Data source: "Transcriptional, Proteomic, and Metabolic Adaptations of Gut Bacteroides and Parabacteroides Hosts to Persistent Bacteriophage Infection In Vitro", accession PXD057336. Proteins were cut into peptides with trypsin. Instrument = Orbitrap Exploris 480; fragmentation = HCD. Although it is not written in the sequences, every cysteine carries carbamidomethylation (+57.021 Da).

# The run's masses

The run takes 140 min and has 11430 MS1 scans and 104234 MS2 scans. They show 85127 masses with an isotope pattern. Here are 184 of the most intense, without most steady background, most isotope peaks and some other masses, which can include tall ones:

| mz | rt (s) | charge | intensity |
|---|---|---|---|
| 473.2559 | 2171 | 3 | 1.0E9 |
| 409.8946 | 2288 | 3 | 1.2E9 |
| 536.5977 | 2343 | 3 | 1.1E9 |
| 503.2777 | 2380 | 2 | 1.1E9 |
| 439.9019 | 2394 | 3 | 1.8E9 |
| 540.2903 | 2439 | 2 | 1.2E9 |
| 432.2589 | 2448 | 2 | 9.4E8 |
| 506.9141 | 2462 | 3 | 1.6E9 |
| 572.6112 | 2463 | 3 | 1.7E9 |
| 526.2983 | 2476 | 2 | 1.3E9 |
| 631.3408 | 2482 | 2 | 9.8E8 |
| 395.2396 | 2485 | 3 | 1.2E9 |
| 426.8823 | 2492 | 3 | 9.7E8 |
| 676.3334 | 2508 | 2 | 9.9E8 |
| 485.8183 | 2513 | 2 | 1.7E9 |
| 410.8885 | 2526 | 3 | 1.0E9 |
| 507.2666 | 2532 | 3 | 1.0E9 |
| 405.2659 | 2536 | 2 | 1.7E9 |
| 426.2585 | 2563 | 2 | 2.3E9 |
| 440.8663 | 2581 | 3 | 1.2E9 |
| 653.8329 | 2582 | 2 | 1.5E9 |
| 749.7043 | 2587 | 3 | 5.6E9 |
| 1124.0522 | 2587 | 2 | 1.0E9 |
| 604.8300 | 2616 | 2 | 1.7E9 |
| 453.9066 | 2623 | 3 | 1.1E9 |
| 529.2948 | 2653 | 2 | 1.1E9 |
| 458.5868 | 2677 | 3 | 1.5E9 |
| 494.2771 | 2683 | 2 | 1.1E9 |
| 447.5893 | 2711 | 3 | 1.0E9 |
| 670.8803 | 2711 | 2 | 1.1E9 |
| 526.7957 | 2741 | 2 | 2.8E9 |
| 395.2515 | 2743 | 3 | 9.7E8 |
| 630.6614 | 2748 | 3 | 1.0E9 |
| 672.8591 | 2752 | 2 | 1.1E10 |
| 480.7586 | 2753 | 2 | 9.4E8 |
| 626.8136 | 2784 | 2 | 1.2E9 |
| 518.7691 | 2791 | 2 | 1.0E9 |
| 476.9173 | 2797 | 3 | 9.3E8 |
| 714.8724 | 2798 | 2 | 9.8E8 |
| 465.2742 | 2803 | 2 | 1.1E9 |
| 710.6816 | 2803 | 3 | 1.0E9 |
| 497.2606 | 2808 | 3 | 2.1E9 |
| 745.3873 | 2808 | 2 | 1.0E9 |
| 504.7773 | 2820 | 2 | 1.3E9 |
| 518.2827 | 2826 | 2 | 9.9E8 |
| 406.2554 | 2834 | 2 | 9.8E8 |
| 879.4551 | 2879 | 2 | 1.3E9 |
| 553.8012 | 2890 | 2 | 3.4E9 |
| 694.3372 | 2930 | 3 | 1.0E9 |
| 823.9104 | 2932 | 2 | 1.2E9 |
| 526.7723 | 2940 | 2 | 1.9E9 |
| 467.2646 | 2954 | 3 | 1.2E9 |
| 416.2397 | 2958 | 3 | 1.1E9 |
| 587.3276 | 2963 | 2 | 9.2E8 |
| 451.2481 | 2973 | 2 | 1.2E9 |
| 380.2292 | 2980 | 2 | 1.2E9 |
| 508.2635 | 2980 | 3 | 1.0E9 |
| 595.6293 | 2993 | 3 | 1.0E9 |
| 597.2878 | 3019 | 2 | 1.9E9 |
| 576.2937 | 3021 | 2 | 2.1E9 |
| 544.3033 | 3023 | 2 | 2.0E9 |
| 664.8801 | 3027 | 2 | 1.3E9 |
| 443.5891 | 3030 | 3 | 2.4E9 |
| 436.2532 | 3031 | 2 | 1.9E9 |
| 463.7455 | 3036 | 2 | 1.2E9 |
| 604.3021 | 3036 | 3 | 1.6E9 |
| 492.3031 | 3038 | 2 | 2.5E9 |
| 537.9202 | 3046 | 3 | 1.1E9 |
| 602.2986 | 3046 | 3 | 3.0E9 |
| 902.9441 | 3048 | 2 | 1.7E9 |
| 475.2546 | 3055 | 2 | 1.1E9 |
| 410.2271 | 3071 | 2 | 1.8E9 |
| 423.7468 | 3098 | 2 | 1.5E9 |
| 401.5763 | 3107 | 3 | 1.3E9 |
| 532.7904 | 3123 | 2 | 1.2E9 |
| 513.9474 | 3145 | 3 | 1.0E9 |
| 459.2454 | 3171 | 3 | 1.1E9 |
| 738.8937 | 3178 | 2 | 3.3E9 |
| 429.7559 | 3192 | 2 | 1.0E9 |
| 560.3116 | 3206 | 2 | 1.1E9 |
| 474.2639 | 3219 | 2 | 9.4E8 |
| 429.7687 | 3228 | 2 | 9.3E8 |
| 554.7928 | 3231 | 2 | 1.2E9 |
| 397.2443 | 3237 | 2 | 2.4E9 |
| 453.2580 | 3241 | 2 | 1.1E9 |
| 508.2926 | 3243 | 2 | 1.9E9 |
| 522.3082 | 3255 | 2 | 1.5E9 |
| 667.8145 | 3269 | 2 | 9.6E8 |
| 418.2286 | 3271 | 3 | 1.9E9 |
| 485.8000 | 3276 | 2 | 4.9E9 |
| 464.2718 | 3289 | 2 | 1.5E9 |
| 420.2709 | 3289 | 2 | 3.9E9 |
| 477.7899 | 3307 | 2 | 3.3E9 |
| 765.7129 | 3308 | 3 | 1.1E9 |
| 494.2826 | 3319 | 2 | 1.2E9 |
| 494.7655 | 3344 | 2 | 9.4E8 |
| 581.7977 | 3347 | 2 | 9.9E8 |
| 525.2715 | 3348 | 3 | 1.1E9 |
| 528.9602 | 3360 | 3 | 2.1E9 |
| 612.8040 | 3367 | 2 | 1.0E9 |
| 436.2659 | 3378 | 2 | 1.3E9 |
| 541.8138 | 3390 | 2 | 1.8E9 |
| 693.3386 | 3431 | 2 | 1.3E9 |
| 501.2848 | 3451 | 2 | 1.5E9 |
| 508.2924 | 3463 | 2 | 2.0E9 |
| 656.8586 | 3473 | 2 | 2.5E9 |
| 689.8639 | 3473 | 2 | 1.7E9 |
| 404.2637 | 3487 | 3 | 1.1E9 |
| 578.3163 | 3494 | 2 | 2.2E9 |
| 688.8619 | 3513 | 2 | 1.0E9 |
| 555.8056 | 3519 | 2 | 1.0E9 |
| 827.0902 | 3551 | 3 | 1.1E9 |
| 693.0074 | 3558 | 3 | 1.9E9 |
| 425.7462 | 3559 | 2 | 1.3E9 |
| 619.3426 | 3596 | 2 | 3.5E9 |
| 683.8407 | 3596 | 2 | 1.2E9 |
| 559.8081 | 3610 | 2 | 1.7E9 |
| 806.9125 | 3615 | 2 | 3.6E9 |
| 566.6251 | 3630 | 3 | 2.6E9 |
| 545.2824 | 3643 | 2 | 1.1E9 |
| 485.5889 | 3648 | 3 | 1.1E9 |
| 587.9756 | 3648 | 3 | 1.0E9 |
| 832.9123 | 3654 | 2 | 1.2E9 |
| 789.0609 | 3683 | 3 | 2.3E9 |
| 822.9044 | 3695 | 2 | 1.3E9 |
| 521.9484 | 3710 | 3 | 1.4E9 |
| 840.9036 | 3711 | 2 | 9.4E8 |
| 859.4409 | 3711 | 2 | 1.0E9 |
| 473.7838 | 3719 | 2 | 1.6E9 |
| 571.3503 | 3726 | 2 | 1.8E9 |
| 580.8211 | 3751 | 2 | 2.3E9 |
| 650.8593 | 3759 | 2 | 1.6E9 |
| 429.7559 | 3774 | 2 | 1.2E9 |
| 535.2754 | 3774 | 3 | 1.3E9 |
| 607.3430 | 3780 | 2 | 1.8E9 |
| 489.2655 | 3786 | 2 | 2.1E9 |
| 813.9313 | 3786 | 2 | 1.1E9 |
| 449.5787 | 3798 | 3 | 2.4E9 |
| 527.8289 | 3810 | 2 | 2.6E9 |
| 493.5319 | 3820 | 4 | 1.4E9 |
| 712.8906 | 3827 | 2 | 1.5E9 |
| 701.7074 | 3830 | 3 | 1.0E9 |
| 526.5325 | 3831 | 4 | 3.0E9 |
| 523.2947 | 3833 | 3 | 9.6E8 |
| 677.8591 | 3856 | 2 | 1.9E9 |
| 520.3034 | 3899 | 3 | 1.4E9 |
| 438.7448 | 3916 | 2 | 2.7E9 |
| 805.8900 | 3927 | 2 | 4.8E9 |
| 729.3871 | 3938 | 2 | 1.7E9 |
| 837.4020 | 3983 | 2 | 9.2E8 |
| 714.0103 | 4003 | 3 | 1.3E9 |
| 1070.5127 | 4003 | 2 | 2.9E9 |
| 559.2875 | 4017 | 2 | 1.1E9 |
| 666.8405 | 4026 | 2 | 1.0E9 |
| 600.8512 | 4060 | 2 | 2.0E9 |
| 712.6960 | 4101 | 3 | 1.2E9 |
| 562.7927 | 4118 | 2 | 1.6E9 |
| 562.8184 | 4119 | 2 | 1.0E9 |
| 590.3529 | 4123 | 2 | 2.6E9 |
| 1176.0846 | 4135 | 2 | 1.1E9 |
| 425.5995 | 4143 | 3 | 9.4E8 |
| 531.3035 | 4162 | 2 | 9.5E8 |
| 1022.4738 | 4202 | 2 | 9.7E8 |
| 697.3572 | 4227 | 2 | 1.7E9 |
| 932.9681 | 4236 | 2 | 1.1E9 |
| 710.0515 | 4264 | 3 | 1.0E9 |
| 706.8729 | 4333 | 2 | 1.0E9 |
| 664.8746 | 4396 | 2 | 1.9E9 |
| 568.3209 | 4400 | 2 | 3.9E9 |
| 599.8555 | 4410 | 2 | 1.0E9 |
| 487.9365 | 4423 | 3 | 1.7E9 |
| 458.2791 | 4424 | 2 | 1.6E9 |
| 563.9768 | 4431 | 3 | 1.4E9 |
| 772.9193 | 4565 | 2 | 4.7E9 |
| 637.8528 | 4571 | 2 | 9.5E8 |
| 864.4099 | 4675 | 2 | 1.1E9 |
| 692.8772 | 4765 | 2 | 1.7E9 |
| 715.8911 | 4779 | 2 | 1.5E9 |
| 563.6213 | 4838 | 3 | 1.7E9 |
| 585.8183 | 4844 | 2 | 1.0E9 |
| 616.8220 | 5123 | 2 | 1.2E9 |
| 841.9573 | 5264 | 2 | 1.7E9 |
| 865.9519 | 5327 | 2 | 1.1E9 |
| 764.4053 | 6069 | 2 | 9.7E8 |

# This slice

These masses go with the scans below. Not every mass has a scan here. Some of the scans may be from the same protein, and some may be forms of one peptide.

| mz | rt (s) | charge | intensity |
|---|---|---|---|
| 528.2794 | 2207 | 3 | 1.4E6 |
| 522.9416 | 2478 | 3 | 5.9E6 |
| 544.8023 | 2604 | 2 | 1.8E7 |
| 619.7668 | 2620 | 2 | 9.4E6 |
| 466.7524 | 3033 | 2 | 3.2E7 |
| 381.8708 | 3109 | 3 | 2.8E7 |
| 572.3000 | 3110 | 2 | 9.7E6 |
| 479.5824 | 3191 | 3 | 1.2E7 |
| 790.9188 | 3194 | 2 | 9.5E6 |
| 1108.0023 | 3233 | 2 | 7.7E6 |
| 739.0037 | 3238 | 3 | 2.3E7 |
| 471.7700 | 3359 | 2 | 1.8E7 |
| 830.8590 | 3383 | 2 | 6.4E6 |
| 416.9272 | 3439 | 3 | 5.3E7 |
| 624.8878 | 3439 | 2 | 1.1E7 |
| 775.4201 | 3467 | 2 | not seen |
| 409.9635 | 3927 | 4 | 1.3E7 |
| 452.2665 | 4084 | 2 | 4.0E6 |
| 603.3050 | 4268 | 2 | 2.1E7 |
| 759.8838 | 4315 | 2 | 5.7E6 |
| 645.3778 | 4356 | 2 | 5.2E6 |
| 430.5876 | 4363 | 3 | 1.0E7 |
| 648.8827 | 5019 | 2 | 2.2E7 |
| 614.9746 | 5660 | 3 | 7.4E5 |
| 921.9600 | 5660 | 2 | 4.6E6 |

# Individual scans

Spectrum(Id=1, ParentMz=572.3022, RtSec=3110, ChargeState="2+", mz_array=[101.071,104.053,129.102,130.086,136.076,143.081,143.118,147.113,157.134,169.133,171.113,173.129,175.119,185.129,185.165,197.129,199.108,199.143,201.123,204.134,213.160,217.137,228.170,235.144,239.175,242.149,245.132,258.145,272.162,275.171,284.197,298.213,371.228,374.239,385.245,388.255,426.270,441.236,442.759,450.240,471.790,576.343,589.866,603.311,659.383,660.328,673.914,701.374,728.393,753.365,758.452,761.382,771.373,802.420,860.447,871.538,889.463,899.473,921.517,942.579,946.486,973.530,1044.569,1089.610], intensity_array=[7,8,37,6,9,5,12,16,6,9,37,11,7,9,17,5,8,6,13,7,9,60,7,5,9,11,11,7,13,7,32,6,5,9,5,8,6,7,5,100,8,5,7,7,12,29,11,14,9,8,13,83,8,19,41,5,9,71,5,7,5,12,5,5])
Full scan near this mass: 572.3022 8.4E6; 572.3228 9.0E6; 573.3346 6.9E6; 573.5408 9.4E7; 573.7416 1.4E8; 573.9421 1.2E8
Best match: MLPTWRPDK, probability 99%
Source protein: Uronate isomerase (uxaC_2, A0A6N2TV69, Bacteroides intestinalis)
Identified fragments: 104.05: imm(M), 129.10: y1-18, 130.09: y1-17, 147.11: y1, 217.14: a2, 245.13: b2, 441.24: y7-18^2+, 450.24: y7^2+, 701.37: y5, 753.37: int PTWRPD, 802.42: y6, 899.47: y7
Likely co-fragmented peptide: VAIVTGGGDGIGK (2+, m/z 572.33): 171.11: b2, 204.13: y2, 284.20: b3, 374.24: y4, 603.31: y7, 660.33: y8, 761.38: y9, 860.45: y10, 973.53: y11, 1044.57: y12

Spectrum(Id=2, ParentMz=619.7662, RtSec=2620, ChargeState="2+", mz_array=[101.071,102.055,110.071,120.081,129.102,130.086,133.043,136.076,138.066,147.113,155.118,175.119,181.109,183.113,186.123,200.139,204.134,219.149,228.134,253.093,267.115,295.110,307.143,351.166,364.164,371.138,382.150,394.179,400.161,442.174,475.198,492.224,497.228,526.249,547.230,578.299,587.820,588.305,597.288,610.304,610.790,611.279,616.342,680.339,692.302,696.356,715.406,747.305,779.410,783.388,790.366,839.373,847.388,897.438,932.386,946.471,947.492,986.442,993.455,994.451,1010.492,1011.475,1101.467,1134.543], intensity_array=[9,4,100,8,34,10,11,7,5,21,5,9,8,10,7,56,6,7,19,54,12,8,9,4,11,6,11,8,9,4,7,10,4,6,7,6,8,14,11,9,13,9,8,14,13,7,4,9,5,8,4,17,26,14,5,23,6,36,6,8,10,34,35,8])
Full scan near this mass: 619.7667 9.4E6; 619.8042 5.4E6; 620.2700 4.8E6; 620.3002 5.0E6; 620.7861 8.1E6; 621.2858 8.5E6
Best match: HDFFAEQGCK, probability 99%
Source protein: Uronate isomerase (uxaC_2, A0A6N2TV69, Bacteroides intestinalis)
Identified fragments: 101.07: imm(Q), 102.06: imm(E), 110.07: imm(H), 120.08: imm(F), 129.10: y1-18, 130.09: y1-17, 133.04: imm(C(cam)), 147.11: y1, 253.09: b2, 307.14: y2, 364.16: y3, 382.15: b3-18, 400.16: b3, 475.20: y4-17, 492.22: y4, 547.23: b4, 692.30: y6, 747.31: b6, 839.37: y7, 932.39: b8, 986.44: y8, 1101.47: y9
Likely co-fragmented peptide: NLNNSVASYEK (2+, m/z 619.80): 228.13: b2, 526.25: y4, 597.29: y5, 696.36: y6, 783.39: y7, 1011.48: y9

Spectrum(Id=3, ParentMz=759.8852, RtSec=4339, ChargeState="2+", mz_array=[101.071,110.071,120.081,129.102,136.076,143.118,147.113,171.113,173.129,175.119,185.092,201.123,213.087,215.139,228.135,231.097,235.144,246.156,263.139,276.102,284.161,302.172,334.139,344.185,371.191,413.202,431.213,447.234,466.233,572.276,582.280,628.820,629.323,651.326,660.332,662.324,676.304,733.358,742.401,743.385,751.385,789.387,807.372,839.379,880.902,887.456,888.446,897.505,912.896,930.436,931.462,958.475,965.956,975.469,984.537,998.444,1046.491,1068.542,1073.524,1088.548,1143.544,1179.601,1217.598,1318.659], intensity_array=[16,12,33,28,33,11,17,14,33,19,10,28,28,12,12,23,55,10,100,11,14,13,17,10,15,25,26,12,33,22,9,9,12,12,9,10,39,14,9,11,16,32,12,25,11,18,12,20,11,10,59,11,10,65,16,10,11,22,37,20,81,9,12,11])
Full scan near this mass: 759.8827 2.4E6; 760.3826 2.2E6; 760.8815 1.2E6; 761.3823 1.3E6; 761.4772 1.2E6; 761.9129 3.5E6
Best match: SLTEIWLGGDHYK, probability 99%
Source protein: Uronate isomerase (uxaC_2, A0A6N2TV69, Bacteroides intestinalis)
Identified fragments: 110.07: imm(H), 129.10: y1-18, 136.08: imm(Y), 147.11: y1, 173.13: a2, 201.12: b2, 228.14: int LGG, 284.16: b3-18, 302.17: b3, 413.20: b4-18, 431.21: b4, 447.23: y3, 676.30: y6, 789.39: y7, 975.47: y8, 1088.55: y9, 1217.60: y10
Likely co-fragmented peptide: VYIPDPTAGSGQWK (2+, m/z 759.88): 263.14: b2, 662.32: y6, 733.36: y7, 931.46: y9, 1046.49: y10, 1143.54: y11

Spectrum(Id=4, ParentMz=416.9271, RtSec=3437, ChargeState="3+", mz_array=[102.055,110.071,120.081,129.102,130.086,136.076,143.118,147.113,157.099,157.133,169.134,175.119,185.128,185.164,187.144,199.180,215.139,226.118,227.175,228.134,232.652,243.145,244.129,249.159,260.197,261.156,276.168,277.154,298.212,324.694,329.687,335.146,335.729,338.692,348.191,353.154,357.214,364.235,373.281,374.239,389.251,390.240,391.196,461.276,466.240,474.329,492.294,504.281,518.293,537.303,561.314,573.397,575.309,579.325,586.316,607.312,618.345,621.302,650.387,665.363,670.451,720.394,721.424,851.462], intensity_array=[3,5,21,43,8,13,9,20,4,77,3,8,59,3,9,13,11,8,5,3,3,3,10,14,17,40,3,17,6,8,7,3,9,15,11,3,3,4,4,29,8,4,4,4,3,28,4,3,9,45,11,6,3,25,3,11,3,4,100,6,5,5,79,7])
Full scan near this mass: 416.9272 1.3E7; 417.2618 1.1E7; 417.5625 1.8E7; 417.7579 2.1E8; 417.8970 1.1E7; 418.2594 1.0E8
Best match: IIHGASPVTLLK, probability 99%
Source protein: Aminopeptidase P family protein (DWX27_16935, A0A415AEP2, Bacteroides intestinalis)
Identified fragments: 110.07: imm(H), 129.10: y1-18, 130.09: y1-17, 147.11: y1, 187.14: y3^2+, 199.18: a2, 227.18: b2, 260.20: y2, 329.69: b7-18^2+, 335.73: y6^2+, 338.69: b7^2+, 353.15: int HGAS, 364.24: b3, 373.28: y3, 474.33: y4, 492.29: b5, 561.31: b6-18, 573.40: y5, 579.33: b6, 670.45: y6

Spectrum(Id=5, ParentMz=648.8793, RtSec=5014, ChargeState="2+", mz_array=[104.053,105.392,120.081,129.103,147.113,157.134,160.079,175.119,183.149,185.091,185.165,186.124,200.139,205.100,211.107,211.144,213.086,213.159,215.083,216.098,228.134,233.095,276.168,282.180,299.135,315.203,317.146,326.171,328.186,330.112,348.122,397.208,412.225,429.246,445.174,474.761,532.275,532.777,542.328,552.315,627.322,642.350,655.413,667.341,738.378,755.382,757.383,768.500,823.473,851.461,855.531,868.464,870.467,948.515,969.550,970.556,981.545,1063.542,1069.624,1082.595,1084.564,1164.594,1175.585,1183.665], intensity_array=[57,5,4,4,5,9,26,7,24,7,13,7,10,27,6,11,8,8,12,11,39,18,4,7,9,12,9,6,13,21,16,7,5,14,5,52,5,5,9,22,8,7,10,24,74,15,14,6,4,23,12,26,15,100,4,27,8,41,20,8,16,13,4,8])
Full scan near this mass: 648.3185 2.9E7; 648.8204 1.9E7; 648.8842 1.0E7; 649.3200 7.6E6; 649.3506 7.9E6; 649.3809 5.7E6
Best match: INVDSLLINPAK, probability 99%
Source protein: Aminopeptidase P family protein (DWX27_16935, A0A415AEP2, Bacteroides intestinalis)
Identified fragments: 129.10: y1-18, 147.11: y1, 200.14: a2, 211.11: b2-17, 228.13: b2, 315.20: y3, 412.23: y4-17, 429.25: y4, 542.33: y5, 642.35: b6, 655.41: y6, 768.50: y7, 855.53: y8, 970.56: y9, 1069.62: y10, 1183.67: y11
Likely co-fragmented peptide: MTDPIADYLTR (2+, m/z 648.32): 175.12: y1, 233.10: b2, 276.17: y2, 348.12: b3, 445.17: b4, 552.32: y4, 667.34: y5, 738.38: y6, 851.46: y7, 948.52: y8, 1063.54: y9, 1164.59: y10

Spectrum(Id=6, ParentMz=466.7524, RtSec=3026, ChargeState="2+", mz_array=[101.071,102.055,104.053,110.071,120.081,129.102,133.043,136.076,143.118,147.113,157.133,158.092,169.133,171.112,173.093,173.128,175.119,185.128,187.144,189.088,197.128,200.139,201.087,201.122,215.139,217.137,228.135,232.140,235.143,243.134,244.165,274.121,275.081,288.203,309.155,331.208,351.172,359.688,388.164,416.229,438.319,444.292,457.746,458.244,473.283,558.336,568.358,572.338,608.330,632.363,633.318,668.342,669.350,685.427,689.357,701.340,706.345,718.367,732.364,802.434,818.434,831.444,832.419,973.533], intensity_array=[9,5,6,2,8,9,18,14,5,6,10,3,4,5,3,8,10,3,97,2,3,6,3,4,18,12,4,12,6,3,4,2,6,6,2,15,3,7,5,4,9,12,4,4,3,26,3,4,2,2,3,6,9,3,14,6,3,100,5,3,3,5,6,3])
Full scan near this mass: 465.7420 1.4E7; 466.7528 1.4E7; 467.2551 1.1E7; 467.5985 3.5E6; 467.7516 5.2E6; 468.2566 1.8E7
Best match: TLCNLVGR, probability 99%
Source protein: Uronate isomerase (uxaC_2, A0A6N2TV69, Bacteroides intestinalis)
Identified fragments: 133.04: imm(C(cam)), 158.09: y1-17, 175.12: y1, 187.14: a2, 197.13: b2-18, 200.14: int NL-28, 215.14: b2, 228.14: int NL, 232.14: y2, 274.12: int LC, 275.08: int CN, 331.21: y3, 351.17: y6-17^2+, 359.69: y6^2+, 388.16: int LCN, 416.23: y7^2+, 444.29: y4, 457.75: precursor-18^2+, 458.24: precursor-17^2+, 558.34: y5, 701.34: y6-17, 718.37: y6, 831.44: y7

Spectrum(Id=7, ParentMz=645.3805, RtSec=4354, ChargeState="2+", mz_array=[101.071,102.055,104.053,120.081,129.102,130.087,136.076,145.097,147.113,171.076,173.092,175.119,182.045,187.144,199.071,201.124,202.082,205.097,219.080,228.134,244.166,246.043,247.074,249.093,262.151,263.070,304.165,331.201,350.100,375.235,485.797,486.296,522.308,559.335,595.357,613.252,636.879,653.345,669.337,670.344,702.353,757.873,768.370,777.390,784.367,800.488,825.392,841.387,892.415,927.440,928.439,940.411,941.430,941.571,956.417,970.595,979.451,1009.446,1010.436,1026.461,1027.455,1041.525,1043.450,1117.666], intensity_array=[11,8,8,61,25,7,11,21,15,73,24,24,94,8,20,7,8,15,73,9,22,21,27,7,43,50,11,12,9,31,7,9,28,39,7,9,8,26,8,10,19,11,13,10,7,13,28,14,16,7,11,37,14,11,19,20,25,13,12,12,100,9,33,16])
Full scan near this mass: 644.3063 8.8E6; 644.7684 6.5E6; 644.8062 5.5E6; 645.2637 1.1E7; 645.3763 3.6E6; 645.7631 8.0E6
Best match: TAFGIDKILSPK, probability 90%
Source protein: Uronate isomerase (uxaC_2, A0A6N2TV69, Bacteroides intestinalis)
Identified fragments: 120.08: imm(F), 129.10: y1-18, 130.09: y1-17, 145.10: a2, 147.11: y1, 173.09: b2, 244.17: y2, 331.20: y3, 485.80: y9^2+, 559.34: y10^2+, 800.49: y7, 970.60: y9, 1117.67: y10

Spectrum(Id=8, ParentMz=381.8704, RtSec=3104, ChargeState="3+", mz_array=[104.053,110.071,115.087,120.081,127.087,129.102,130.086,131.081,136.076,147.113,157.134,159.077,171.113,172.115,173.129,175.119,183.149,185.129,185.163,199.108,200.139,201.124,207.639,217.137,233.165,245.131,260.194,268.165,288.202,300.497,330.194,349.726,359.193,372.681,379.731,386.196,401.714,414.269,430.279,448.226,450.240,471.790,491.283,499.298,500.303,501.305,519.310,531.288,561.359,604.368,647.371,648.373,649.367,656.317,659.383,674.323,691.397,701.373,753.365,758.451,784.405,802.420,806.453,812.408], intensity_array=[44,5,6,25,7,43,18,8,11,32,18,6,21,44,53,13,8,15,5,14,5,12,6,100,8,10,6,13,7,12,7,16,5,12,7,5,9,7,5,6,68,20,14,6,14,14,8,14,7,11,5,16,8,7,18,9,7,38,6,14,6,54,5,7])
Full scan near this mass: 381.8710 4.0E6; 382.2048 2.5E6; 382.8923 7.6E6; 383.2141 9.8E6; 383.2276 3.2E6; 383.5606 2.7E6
Same neutral mass as scan 1, in a different charge state and at about the same time. The peaks in common include scan 1's b2, y1, y5, y6 and y7^2+.
Best match: MLPTWRPDK, probability 99%
Source protein: Uronate isomerase (uxaC_2, A0A6N2TV69, Bacteroides intestinalis)
Identified fragments: 104.05: imm(M), 129.10: y1-18, 130.09: y1-17, 147.11: y1, 217.14: a2, 245.13: b2, 300.50: y7^3+, 359.19: y3, 401.71: y6^2+, 450.24: y7^2+, 701.37: y5, 753.37: int PTWRPD, 784.41: y6-18, 802.42: y6

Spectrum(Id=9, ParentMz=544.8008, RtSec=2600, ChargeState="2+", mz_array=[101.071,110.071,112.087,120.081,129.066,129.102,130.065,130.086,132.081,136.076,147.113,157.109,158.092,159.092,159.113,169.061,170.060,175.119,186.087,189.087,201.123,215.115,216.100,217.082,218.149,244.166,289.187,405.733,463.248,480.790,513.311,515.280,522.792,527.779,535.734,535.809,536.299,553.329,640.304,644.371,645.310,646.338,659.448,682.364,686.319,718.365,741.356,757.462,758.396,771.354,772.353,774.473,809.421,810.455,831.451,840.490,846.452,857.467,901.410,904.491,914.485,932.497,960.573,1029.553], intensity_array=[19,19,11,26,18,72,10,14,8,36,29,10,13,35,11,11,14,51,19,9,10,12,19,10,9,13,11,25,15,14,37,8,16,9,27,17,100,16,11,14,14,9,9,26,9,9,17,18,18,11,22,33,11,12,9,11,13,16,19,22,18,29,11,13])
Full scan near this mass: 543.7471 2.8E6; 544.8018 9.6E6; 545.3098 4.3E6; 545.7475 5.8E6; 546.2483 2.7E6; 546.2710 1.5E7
Compared with scan 6, the neutral mass is about 156.10 Da heavier. The peaks in common include that scan's y1, y6 and y7.
Best match: RTLCNLVGR, probability 99%
Source protein: Uronate isomerase (uxaC_2, A0A6N2TV69, Bacteroides intestinalis)
Identified fragments: 112.09: imm(R-17), 157.11: y1-18, 158.09: y1-17, 175.12: y1, 215.12: y2-17, 645.31: b5, 718.37: y6, 758.40: b6, 831.45: y7, 857.47: b7, 914.49: b8, 932.50: y8

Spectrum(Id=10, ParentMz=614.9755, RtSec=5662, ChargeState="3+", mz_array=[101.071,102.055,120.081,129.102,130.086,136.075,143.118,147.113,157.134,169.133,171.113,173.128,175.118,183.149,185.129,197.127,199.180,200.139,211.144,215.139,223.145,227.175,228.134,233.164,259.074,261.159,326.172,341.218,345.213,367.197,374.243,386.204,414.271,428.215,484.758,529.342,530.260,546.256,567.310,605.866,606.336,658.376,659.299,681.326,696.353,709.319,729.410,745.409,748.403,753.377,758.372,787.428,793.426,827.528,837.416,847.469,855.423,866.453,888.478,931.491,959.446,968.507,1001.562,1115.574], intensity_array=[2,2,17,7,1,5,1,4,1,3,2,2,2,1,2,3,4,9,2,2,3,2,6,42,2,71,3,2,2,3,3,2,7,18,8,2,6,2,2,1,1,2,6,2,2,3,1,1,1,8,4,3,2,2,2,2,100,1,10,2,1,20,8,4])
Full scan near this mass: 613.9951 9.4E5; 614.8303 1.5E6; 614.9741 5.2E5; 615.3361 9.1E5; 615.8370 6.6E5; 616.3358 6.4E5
Best match: LLGADTGFDSIGEFTTAK, probability 90%
Source protein: Uronate isomerase (uxaC_2, A0A6N2TV69, Bacteroides intestinalis)
Identified fragments: 102.06: imm(E), 120.08: imm(F), 129.10: y1-18, 130.09: y1-17, 147.11: y1, 199.18: a2, 200.14: y2-18, 227.18: b2, 567.31: y5, 696.35: y6, 753.38: y7, 866.45: y8, 959.45: b10-18
Likely co-fragmented peptide: LFIPVEYGYK (2+, m/z 614.83): 261.16: b2, 367.20: y3, 374.24: b3, 530.26: y4, 659.30: y5, 758.37: y6, 855.42: y7, 968.51: y8, 1115.57: y9

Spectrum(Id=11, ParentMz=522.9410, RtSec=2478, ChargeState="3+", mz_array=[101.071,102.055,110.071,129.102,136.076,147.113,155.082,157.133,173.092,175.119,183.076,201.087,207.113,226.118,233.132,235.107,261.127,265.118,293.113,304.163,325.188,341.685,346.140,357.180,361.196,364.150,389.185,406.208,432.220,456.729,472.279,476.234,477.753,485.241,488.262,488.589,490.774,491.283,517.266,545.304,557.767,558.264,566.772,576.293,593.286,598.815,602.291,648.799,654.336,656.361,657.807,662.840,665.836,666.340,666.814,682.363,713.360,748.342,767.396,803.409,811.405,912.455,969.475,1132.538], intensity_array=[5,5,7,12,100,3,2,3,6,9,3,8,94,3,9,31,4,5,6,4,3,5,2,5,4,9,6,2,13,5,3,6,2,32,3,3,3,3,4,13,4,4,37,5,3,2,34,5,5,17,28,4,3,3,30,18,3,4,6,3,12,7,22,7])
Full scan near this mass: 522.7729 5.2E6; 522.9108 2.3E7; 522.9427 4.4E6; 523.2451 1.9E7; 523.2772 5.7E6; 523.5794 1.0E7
Best match: NKQEIAGIHAAMQR, probability 90%
Source protein: Aminopeptidase P family protein (DWX27_16935, A0A415AEP2, Bacteroides intestinalis)
Identified fragments: 101.07: imm(Q), 102.06: imm(E), 110.07: imm(H), 175.12: y1, 226.12: b2-17, 357.18: y6^2+, 477.75: y9^2+, 517.27: precursor-17^3+, 576.29: y5, 598.82: y11^2+, 654.34: y12-17^2+, 662.84: y12^2+
Likely co-fragmented peptide: AYEAYGTEHIQER (3+, m/z 522.91): 235.11: b2, 304.16: y2, 364.15: b3, 432.22: y3, 545.30: y4, 682.36: y5, 811.41: y6, 912.46: y7, 969.48: y8, 1132.54: y9

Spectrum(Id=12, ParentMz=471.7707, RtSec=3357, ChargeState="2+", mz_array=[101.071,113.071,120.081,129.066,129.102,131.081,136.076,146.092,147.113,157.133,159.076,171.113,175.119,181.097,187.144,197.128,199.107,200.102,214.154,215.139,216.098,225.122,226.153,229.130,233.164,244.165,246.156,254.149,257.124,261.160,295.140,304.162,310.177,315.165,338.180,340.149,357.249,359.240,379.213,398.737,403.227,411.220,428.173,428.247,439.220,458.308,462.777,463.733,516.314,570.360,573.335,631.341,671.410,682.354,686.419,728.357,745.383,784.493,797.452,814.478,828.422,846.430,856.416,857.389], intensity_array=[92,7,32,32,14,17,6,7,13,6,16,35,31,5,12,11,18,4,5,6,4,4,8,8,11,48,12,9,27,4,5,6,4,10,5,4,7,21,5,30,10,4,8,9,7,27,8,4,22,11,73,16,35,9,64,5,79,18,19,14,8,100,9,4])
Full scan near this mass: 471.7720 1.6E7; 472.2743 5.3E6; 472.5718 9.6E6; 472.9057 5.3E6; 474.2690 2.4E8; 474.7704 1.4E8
Best match: GAQLDVLAR, probability 99%
Source protein: Aminopeptidase P family protein (DWX27_16935, A0A415AEP2, Bacteroides intestinalis)
Identified fragments: 101.07: a2, 129.07: b2, 175.12: y1, 229.13: a3, 246.16: y2, 257.12: b3, 359.24: y3, 398.74: y7-18^2+, 458.31: y4, 573.34: y5, 686.42: y6, 797.45: y7-17, 814.48: y7
Likely co-fragmented peptide: GTLTNVLPK (2+, m/z 471.78): 147.11: y1, 159.08: b2, 244.17: y2, 357.25: y3, 570.36: y5, 671.41: y6, 784.49: y7

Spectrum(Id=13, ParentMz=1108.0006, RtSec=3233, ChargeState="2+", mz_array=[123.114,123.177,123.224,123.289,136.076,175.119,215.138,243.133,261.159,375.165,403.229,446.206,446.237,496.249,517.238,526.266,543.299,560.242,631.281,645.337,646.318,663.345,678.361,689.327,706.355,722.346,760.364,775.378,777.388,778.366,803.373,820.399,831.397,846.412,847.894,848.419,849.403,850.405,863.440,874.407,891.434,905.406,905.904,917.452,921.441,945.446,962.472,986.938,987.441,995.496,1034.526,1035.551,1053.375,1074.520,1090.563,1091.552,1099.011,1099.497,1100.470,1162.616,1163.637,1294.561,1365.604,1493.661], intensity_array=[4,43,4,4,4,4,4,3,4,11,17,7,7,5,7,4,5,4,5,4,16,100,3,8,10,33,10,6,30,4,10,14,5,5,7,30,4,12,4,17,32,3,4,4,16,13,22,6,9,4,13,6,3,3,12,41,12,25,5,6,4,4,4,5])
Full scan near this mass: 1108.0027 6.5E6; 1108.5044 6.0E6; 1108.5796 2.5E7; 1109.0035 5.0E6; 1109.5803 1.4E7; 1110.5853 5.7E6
Best match: EIYDECNEKLAQPEYSAR, probability 99%
Source protein: Uronate isomerase (uxaC_2, A0A6N2TV69, Bacteroides intestinalis)
Identified fragments: 136.08: imm(Y), 175.12: y1, 215.14: a2, 243.13: b2, 496.25: y4, 722.35: y6, 847.89: y14^2+, 850.41: y7, 905.41: y15^2+, 905.90: y15^2+ isotope, 921.44: y8, 986.94: y16^2+, 987.44: y16^2+ isotope, 1034.53: y9, 1053.38: b8, 1099.50: precursor-17^2+, 1162.62: y10, 1294.56: b10, 1365.60: b11, 1493.66: b12

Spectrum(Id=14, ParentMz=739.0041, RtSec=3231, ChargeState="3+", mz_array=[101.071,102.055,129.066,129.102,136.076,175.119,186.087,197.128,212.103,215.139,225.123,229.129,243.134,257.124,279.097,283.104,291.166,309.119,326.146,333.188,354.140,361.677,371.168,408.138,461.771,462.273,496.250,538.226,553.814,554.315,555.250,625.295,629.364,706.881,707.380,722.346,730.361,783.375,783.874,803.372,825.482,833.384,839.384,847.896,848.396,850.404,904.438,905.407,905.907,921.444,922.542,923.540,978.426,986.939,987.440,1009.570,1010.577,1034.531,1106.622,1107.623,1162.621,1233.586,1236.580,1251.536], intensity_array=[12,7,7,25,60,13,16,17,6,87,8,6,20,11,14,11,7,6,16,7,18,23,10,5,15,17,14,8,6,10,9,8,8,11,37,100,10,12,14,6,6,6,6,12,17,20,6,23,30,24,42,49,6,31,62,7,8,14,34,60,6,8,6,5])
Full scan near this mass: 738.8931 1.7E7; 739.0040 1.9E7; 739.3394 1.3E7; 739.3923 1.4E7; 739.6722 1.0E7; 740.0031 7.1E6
The same neutral mass as scan 13, at another charge and at about the same time. Shared peaks include that scan's y6, y7, y8, y9, y10, y14^2+, y15^2+ and y16^2+.
Best match: EIYDECNEKLAQPEYSAR, probability 99%
Source protein: Uronate isomerase (uxaC_2, A0A6N2TV69, Bacteroides intestinalis)
Identified fragments: 101.07: imm(Q), 102.06: a1, 136.08: imm(Y), 175.12: y1, 215.14: a2, 225.12: b2-18, 229.13: y2-17, 243.13: b2, 279.10: int YD, 333.19: y3, 361.68: y6^2+, 408.14: int YDE, 496.25: y4, 625.30: y5, 722.35: y6, 783.38: y13^2+, 783.87: y13^2+ isotope, 833.38: y7-17, 839.38: y14-17^2+, 847.90: y14^2+, 848.40: y14^2+ isotope, 850.40: y7, 905.41: y15^2+, 905.91: y15^2+ isotope, 921.44: y8, 978.43: y16-17^2+, 986.94: y16^2+, 987.44: y16^2+ isotope, 1034.53: y9, 1162.62: y10
Likely co-fragmented peptide: GGAANPSPPVGPALGSK (2+, m/z 738.89): 186.09: b3, 257.12: b4, 291.17: y3, 371.17: b5, 555.25: b7, 629.36: y7, 825.48: y9, 1009.57: y11, 1106.62: y12

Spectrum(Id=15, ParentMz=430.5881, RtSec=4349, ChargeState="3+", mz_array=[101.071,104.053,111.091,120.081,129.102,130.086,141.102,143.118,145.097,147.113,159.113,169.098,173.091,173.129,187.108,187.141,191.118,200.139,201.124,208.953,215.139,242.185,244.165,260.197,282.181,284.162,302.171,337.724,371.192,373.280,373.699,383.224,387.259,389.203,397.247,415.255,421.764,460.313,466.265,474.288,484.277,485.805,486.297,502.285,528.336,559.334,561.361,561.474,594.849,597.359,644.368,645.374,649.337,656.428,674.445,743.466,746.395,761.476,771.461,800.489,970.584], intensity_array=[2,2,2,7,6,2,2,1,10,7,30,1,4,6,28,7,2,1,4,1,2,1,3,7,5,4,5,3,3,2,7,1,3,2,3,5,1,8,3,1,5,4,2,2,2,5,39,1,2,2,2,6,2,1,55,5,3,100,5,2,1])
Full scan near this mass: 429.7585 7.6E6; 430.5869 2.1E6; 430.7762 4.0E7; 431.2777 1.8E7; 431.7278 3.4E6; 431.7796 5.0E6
The same neutral mass as scan 7, in a different charge state and at about the same time. Recurring here: that scan's b2, y1, y2, y7, y9, y9^2+ and y10^2+.
Best match: TAFGIDKILSPK, probability 90%
Source protein: Uronate isomerase (uxaC_2, A0A6N2TV69, Bacteroides intestinalis)
Identified fragments: 120.08: imm(F), 129.10: y1-18, 130.09: y1-17, 145.10: a2, 147.11: y1, 173.09: b2, 244.17: y2, 485.81: y9^2+, 559.33: y10^2+, 594.85: y11^2+, 645.37: precursor^2+, 800.49: y7, 970.58: y9
Likely co-fragmented peptide: VSITSLLK (2+, m/z 430.78): 187.11: b2, 260.20: y2, 373.28: y3, 460.31: y4, 561.36: y5, 674.45: y6, 761.48: y7

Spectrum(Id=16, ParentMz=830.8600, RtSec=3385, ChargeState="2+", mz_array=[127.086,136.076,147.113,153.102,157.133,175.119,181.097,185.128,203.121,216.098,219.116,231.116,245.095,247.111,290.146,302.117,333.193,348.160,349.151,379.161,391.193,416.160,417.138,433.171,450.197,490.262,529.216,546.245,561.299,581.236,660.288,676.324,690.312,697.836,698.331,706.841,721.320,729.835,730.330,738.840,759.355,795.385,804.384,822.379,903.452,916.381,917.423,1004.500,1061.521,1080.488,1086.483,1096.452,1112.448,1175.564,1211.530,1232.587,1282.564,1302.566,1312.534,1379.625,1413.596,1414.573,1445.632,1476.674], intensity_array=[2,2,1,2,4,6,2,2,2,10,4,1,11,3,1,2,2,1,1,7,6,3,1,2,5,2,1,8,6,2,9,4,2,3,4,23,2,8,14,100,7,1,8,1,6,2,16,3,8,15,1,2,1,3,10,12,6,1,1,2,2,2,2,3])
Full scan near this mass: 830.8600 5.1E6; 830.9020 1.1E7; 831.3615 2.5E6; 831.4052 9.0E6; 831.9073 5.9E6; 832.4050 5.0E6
Best match: TNYAMYSAVNPNCR, probability 99%
Source protein: Aminopeptidase P family protein (DWX27_16935, A0A415AEP2, Bacteroides intestinalis)
Identified fragments: 136.08: imm(Y), 175.12: y1, 216.10: b2, 349.15: int NYA, 379.16: b3, 433.17: b4-17, 450.20: b4, 529.22: y4-17, 546.25: y4, 581.24: b5, 660.29: y5, 759.36: y6, 917.42: y8, 1080.49: y9, 1211.53: y10, 1282.56: y11, 1445.63: y12
Likely co-fragmented peptide: ALPM(+15.99)GNGTVQDAVTDR (2+, m/z 830.90): 185.13: b2, 290.15: y2, 391.19: y3, 490.26: y4, 561.30: y5, 676.32: y6, 804.38: y7, 903.45: y8, 1004.50: y9, 1061.52: y10, 1175.56: y11, 1232.59: y12, 1379.63: y13, 1476.67: y14

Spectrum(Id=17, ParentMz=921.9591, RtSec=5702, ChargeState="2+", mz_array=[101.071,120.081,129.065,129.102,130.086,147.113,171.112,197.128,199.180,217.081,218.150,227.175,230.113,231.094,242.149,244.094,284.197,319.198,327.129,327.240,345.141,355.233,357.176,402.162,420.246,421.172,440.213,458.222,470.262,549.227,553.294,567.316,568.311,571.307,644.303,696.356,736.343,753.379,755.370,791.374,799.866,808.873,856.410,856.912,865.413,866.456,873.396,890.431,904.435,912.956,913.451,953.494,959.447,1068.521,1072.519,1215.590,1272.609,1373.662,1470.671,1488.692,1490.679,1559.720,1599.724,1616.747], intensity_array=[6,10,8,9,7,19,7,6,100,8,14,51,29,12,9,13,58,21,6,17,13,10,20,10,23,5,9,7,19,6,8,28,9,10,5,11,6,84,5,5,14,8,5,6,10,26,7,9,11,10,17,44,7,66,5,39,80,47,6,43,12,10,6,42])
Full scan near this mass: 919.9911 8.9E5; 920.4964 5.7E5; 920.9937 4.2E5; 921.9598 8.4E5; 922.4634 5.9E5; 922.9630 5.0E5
Same neutral mass as scan 10, at another charge. Recurring here: scan 10's b2, y1, y5, y6, y7 and y8.
Best match: LLGADTGFDSIGEFTTAK, probability 99%
Source protein: Uronate isomerase (uxaC_2, A0A6N2TV69, Bacteroides intestinalis)
Identified fragments: 101.07: int GA-28, 120.08: imm(F), 129.07: int GA, 129.10: y1-18, 130.09: y1-17, 147.11: y1, 171.11: int LG, 199.18: a2, 217.08: int DT, 218.15: y2, 227.18: b2, 242.15: int LGA, 244.09: int GAD, 284.20: b3, 319.20: y3, 327.24: a4, 345.14: int GADT, 355.23: b4, 357.18: int LGAD, 420.25: y4, 421.17: int DTGF, 470.26: b5, 553.29: b6-18, 567.32: y5, 571.31: b6, 696.36: y6, 736.34: y7-17, 753.38: y7, 799.87: y16-18^2+, 808.87: y16^2+, 856.41: y17-18^2+, 856.91: y17-17^2+, 865.41: y17^2+, 866.46: y8, 890.43: b9, 912.96: precursor-18^2+, 913.45: precursor-17^2+, 953.49: y9, 959.45: b10-18, 1068.52: y10, 1072.52: b11-18, 1215.59: y11, 1272.61: y12, 1373.66: y13, 1470.67: y14-18, 1488.69: y14, 1559.72: y15, 1599.72: y16-17, 1616.75: y16

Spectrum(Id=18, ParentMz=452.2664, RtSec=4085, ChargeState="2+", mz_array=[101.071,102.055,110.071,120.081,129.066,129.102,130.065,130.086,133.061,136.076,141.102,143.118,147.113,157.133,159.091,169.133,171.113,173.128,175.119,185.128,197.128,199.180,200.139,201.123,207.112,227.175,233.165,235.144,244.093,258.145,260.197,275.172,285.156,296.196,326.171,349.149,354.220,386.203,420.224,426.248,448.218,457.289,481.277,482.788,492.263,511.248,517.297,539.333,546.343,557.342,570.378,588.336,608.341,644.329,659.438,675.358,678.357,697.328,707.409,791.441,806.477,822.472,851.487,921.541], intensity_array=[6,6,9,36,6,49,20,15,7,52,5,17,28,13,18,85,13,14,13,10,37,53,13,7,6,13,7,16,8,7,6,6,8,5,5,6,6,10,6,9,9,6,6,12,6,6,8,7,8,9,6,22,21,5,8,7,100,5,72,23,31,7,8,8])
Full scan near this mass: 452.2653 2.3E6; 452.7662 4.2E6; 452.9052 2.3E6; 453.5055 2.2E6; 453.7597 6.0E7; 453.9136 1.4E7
Best match: PVVANYLK, probability 99%
Source protein: Aminopeptidase P family protein (DWX27_16935, A0A415AEP2, Bacteroides intestinalis)
Identified fragments: 129.10: y1-18, 130.09: y1-17, 136.08: imm(Y), 147.11: y1, 169.13: a2, 197.13: b2, 260.20: y2, 285.16: int VAN, 296.20: b3, 349.15: int ANY, 448.22: int VANY, 481.28: b5, 608.34: y5, 707.41: y6, 806.48: y7

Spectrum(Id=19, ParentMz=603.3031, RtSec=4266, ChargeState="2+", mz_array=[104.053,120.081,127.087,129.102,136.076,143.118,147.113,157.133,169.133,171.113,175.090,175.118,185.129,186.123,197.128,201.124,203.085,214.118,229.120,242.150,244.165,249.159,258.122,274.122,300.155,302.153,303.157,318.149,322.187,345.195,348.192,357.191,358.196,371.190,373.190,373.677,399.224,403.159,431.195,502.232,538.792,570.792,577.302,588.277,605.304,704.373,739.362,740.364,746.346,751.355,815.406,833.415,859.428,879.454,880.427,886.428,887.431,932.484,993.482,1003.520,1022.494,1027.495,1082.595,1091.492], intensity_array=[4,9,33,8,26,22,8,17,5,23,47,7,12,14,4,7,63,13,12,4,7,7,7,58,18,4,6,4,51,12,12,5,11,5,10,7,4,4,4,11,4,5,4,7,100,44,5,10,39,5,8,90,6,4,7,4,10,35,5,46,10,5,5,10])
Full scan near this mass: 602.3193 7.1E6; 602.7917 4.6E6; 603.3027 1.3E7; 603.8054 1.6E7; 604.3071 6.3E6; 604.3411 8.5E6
Best match: AMAVEVPADFR, probability 99%
Source protein: Uronate isomerase (uxaC_2, A0A6N2TV69, Bacteroides intestinalis)
Identified fragments: 104.05: imm(M), 120.08: imm(F), 143.12: int AV-28, 169.13: int VP-28, 171.11: int AV, 175.09: a2, 175.12: y1, 197.13: int VP, 201.12: int VE-28, 203.09: b2, 229.12: int VE, 274.12: b3, 300.16: int AVE, 302.15: int MAV, 303.16: y5^2+, 322.19: y2, 345.20: a4, 373.19: b4, 399.22: int AVEV, 431.20: int MAVE, 502.23: b5, 588.28: y5-17, 605.30: y5, 704.37: y6, 815.41: y7-18, 833.42: y7, 932.48: y8, 1003.52: y9

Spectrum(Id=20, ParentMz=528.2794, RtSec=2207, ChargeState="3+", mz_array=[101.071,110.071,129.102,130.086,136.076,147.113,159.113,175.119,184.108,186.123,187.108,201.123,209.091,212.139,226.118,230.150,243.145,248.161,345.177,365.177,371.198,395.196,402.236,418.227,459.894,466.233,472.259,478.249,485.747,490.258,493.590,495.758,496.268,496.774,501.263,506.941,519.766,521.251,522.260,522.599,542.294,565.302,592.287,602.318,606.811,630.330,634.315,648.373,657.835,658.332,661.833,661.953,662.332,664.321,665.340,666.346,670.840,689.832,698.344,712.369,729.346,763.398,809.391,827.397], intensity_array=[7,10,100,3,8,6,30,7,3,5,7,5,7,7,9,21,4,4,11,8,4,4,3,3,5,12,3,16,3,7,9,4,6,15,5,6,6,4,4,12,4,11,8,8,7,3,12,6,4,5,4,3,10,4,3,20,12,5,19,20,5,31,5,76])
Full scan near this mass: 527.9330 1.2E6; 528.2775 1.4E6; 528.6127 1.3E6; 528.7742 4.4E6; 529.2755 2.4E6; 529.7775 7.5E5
Relative to scan 11, the neutral mass is about 16.02 Da heavier. The peaks in common include scan 11's y1. Moved by the same mass, divided by the ion's charge: scan 11's y6^2+ to 365.18, y11^2+ to 606.81, y12^2+ to 670.84.
Best match: NKQEIAGIHAAM(+15.99)QR, probability 90%
Source protein: Aminopeptidase P family protein (DWX27_16935, A0A415AEP2, Bacteroides intestinalis)
Identified fragments: 101.07: imm(Q), 110.07: imm(H), 175.12: y1, 226.12: b2-17, 243.15: b2, 365.18: y6^2+, 485.75: y9^2+, 490.26: y13^3+, 496.27: b9^2+, 506.94: precursor-64^3+, 521.25: y4, 522.60: precursor-17^3+, 542.29: y10^2+, 592.29: y5, 606.81: y11^2+, 661.83: y12-18^2+, 662.33: y12-17^2+, 670.84: y12^2+, 729.35: y6
Likely co-fragmented peptide: TKDFVAM(+15.99)TK (2+, m/z 528.77): 147.11: y1, 230.15: b2, 248.16: y2, 345.18: b3, 395.20: y3, 466.23: y4, 565.30: y5, 712.37: y6, 809.39: b7, 827.40: y7

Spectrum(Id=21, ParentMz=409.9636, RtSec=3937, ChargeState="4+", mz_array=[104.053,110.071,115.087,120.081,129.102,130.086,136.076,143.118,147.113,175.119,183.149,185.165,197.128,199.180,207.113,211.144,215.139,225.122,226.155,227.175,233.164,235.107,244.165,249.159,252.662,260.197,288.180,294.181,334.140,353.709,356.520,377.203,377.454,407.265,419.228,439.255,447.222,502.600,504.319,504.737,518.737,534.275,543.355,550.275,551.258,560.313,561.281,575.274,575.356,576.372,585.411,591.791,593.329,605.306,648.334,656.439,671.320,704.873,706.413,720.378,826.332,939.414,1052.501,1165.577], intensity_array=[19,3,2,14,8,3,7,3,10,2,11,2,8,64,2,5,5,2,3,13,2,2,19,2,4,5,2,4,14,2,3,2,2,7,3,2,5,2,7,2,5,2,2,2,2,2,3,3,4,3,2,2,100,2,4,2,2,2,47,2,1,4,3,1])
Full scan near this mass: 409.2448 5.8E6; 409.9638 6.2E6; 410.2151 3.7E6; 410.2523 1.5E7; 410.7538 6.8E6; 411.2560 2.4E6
Best match: MPIIDYHCHLIPK, probability 99%
Source protein: Uronate isomerase (uxaC_2, A0A6N2TV69, Bacteroides intestinalis)
Identified fragments: 104.05: imm(M), 110.07: imm(H), 129.10: y1-18, 130.09: y1-17, 136.08: imm(Y), 147.11: y1, 226.16: y2-18, 244.17: y2, 356.52: y8^3+, 377.20: y12^4+, 377.45: y12^4+ isotope, 502.60: y12^3+, 534.28: y8^2+, 591.79: y9^2+, 648.33: y10^2+, 704.87: y11^2+

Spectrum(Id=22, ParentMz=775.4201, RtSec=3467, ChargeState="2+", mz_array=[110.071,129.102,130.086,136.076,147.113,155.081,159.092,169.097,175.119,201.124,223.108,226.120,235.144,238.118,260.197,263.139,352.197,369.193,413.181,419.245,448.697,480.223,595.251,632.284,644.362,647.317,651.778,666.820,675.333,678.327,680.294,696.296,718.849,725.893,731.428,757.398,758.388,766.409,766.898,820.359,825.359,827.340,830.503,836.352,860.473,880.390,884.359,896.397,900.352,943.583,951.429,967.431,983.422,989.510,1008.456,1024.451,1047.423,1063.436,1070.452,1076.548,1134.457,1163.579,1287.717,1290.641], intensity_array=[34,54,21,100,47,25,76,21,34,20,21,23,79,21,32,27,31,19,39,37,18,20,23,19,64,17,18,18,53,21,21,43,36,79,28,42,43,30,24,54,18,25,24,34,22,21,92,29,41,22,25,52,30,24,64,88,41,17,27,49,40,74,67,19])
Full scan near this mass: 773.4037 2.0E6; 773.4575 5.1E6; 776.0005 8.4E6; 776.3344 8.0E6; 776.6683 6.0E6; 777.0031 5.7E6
Best match: VYGGTELAKEEILK, probability 90%
Source protein: Uronate isomerase (uxaC_2, A0A6N2TV69, Bacteroides intestinalis)
Identified fragments: 129.10: y1-18, 130.09: y1-17, 136.08: imm(Y), 147.11: y1, 235.14: a2, 260.20: y2, 263.14: b2, 644.36: y12^2+, 725.89: y13^2+, 830.50: y7, 943.58: y8, 1287.72: y12
Likely co-fragmented peptide: TLHPDNM(+15.99)AAGPASYGMTDTM(+15.99)GR (3+, m/z 776.00): 175.12: y1, 352.20: b3, 480.22: y4, 595.25: y5, 696.30: y6, 825.36: b7, 827.34: y7, 884.36: y8, 896.40: b8, 967.43: b9, 1024.45: b10, 1047.42: y9, 1134.46: y10

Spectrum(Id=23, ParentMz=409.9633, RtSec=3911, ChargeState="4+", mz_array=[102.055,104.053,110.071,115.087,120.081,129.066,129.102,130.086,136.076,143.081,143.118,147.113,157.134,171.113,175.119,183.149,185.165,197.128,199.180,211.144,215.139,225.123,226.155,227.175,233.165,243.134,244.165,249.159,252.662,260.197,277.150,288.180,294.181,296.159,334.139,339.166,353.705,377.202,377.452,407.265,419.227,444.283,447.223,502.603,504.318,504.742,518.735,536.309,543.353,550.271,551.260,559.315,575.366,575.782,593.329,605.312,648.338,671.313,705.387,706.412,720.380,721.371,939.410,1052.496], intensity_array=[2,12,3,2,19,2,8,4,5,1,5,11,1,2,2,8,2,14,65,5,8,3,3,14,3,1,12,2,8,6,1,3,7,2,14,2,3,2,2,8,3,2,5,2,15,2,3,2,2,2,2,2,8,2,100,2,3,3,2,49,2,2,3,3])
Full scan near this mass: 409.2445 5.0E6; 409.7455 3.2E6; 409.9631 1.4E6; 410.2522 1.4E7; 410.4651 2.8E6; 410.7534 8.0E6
The same precursor as scan 21 and at about the same time. Recurring here: scan 21's y1, y2, y10^2+, y12^3+ and y12^4+.
Best match: MPIIDYHCHLIPK, probability 90%
Source protein: Uronate isomerase (uxaC_2, A0A6N2TV69, Bacteroides intestinalis)
Identified fragments: 104.05: imm(M), 110.07: imm(H), 129.10: y1-18, 130.09: y1-17, 136.08: imm(Y), 147.11: y1, 226.16: y2-18, 244.17: y2, 377.20: y12^4+, 377.45: y12^4+ isotope, 502.60: y12^3+, 648.34: y10^2+
Likely co-fragmented peptide: ILGEFLK (2+, m/z 410.25): 227.18: b2, 260.20: y2, 407.27: y3, 536.31: y4, 593.33: y5, 706.41: y6

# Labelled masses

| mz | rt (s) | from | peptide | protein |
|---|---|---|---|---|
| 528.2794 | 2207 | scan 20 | NKQEIAGIHAAM(+15.99)QR | Aminopeptidase P family protein (A0A415AEP2) |
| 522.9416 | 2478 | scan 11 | NKQEIAGIHAAMQR | Aminopeptidase P family protein (A0A415AEP2) |
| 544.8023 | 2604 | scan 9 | RTLCNLVGR | Uronate isomerase (A0A6N2TV69) |
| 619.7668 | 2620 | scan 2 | HDFFAEQGCK | Uronate isomerase (A0A6N2TV69) |
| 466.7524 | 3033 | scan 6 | TLCNLVGR | Uronate isomerase (A0A6N2TV69) |
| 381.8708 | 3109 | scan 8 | MLPTWRPDK | Uronate isomerase (A0A6N2TV69) |
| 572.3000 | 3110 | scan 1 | MLPTWRPDK | Uronate isomerase (A0A6N2TV69) |
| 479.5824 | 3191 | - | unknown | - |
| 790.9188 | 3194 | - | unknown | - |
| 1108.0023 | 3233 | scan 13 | EIYDECNEKLAQPEYSAR | Uronate isomerase (A0A6N2TV69) |
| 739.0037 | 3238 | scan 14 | EIYDECNEKLAQPEYSAR | Uronate isomerase (A0A6N2TV69) |
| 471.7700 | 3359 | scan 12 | GAQLDVLAR | Aminopeptidase P family protein (A0A415AEP2) |
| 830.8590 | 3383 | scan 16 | TNYAMYSAVNPNCR | Aminopeptidase P family protein (A0A415AEP2) |
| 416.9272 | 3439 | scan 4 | IIHGASPVTLLK | Aminopeptidase P family protein (A0A415AEP2) |
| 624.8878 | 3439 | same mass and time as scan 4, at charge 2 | IIHGASPVTLLK | Aminopeptidase P family protein (A0A415AEP2) |
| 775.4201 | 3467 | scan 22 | VYGGTELAKEEILK | Uronate isomerase (A0A6N2TV69) |
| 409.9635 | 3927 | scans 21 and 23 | MPIIDYHCHLIPK | Uronate isomerase (A0A6N2TV69) |
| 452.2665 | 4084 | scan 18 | PVVANYLK | Aminopeptidase P family protein (A0A415AEP2) |
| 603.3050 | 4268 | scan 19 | AMAVEVPADFR | Uronate isomerase (A0A6N2TV69) |
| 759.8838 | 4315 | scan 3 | SLTEIWLGGDHYK | Uronate isomerase (A0A6N2TV69) |
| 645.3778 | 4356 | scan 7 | TAFGIDKILSPK | Uronate isomerase (A0A6N2TV69) |
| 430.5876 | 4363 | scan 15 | TAFGIDKILSPK | Uronate isomerase (A0A6N2TV69) |
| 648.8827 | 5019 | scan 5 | INVDSLLINPAK | Aminopeptidase P family protein (A0A415AEP2) |
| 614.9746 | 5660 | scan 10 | LLGADTGFDSIGEFTTAK | Uronate isomerase (A0A6N2TV69) |
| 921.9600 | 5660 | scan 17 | LLGADTGFDSIGEFTTAK | Uronate isomerase (A0A6N2TV69) |

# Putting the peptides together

- Scans 1, 2, 3, 6, 7, 8, 9, 10, 13, 14, 15, 17, 19, 21, 22 and 23: 11 peptides of Uronate isomerase (uxaC_2, A0A6N2TV69, Bacteroides intestinalis). These scans cover residues 27-39, 49-61, 111-122, 126-143, 179-198, 226-235, 261-274, 311-328 and 427-435 of its 468 residues.
- Scans 4, 5, 11, 12, 16, 18 and 20: 6 peptides of Aminopeptidase P family protein (DWX27_16935, A0A415AEP2, Bacteroides intestinalis). These scans cover residues 238-245, 264-301, 305-318 and 447-455 of its 593 residues.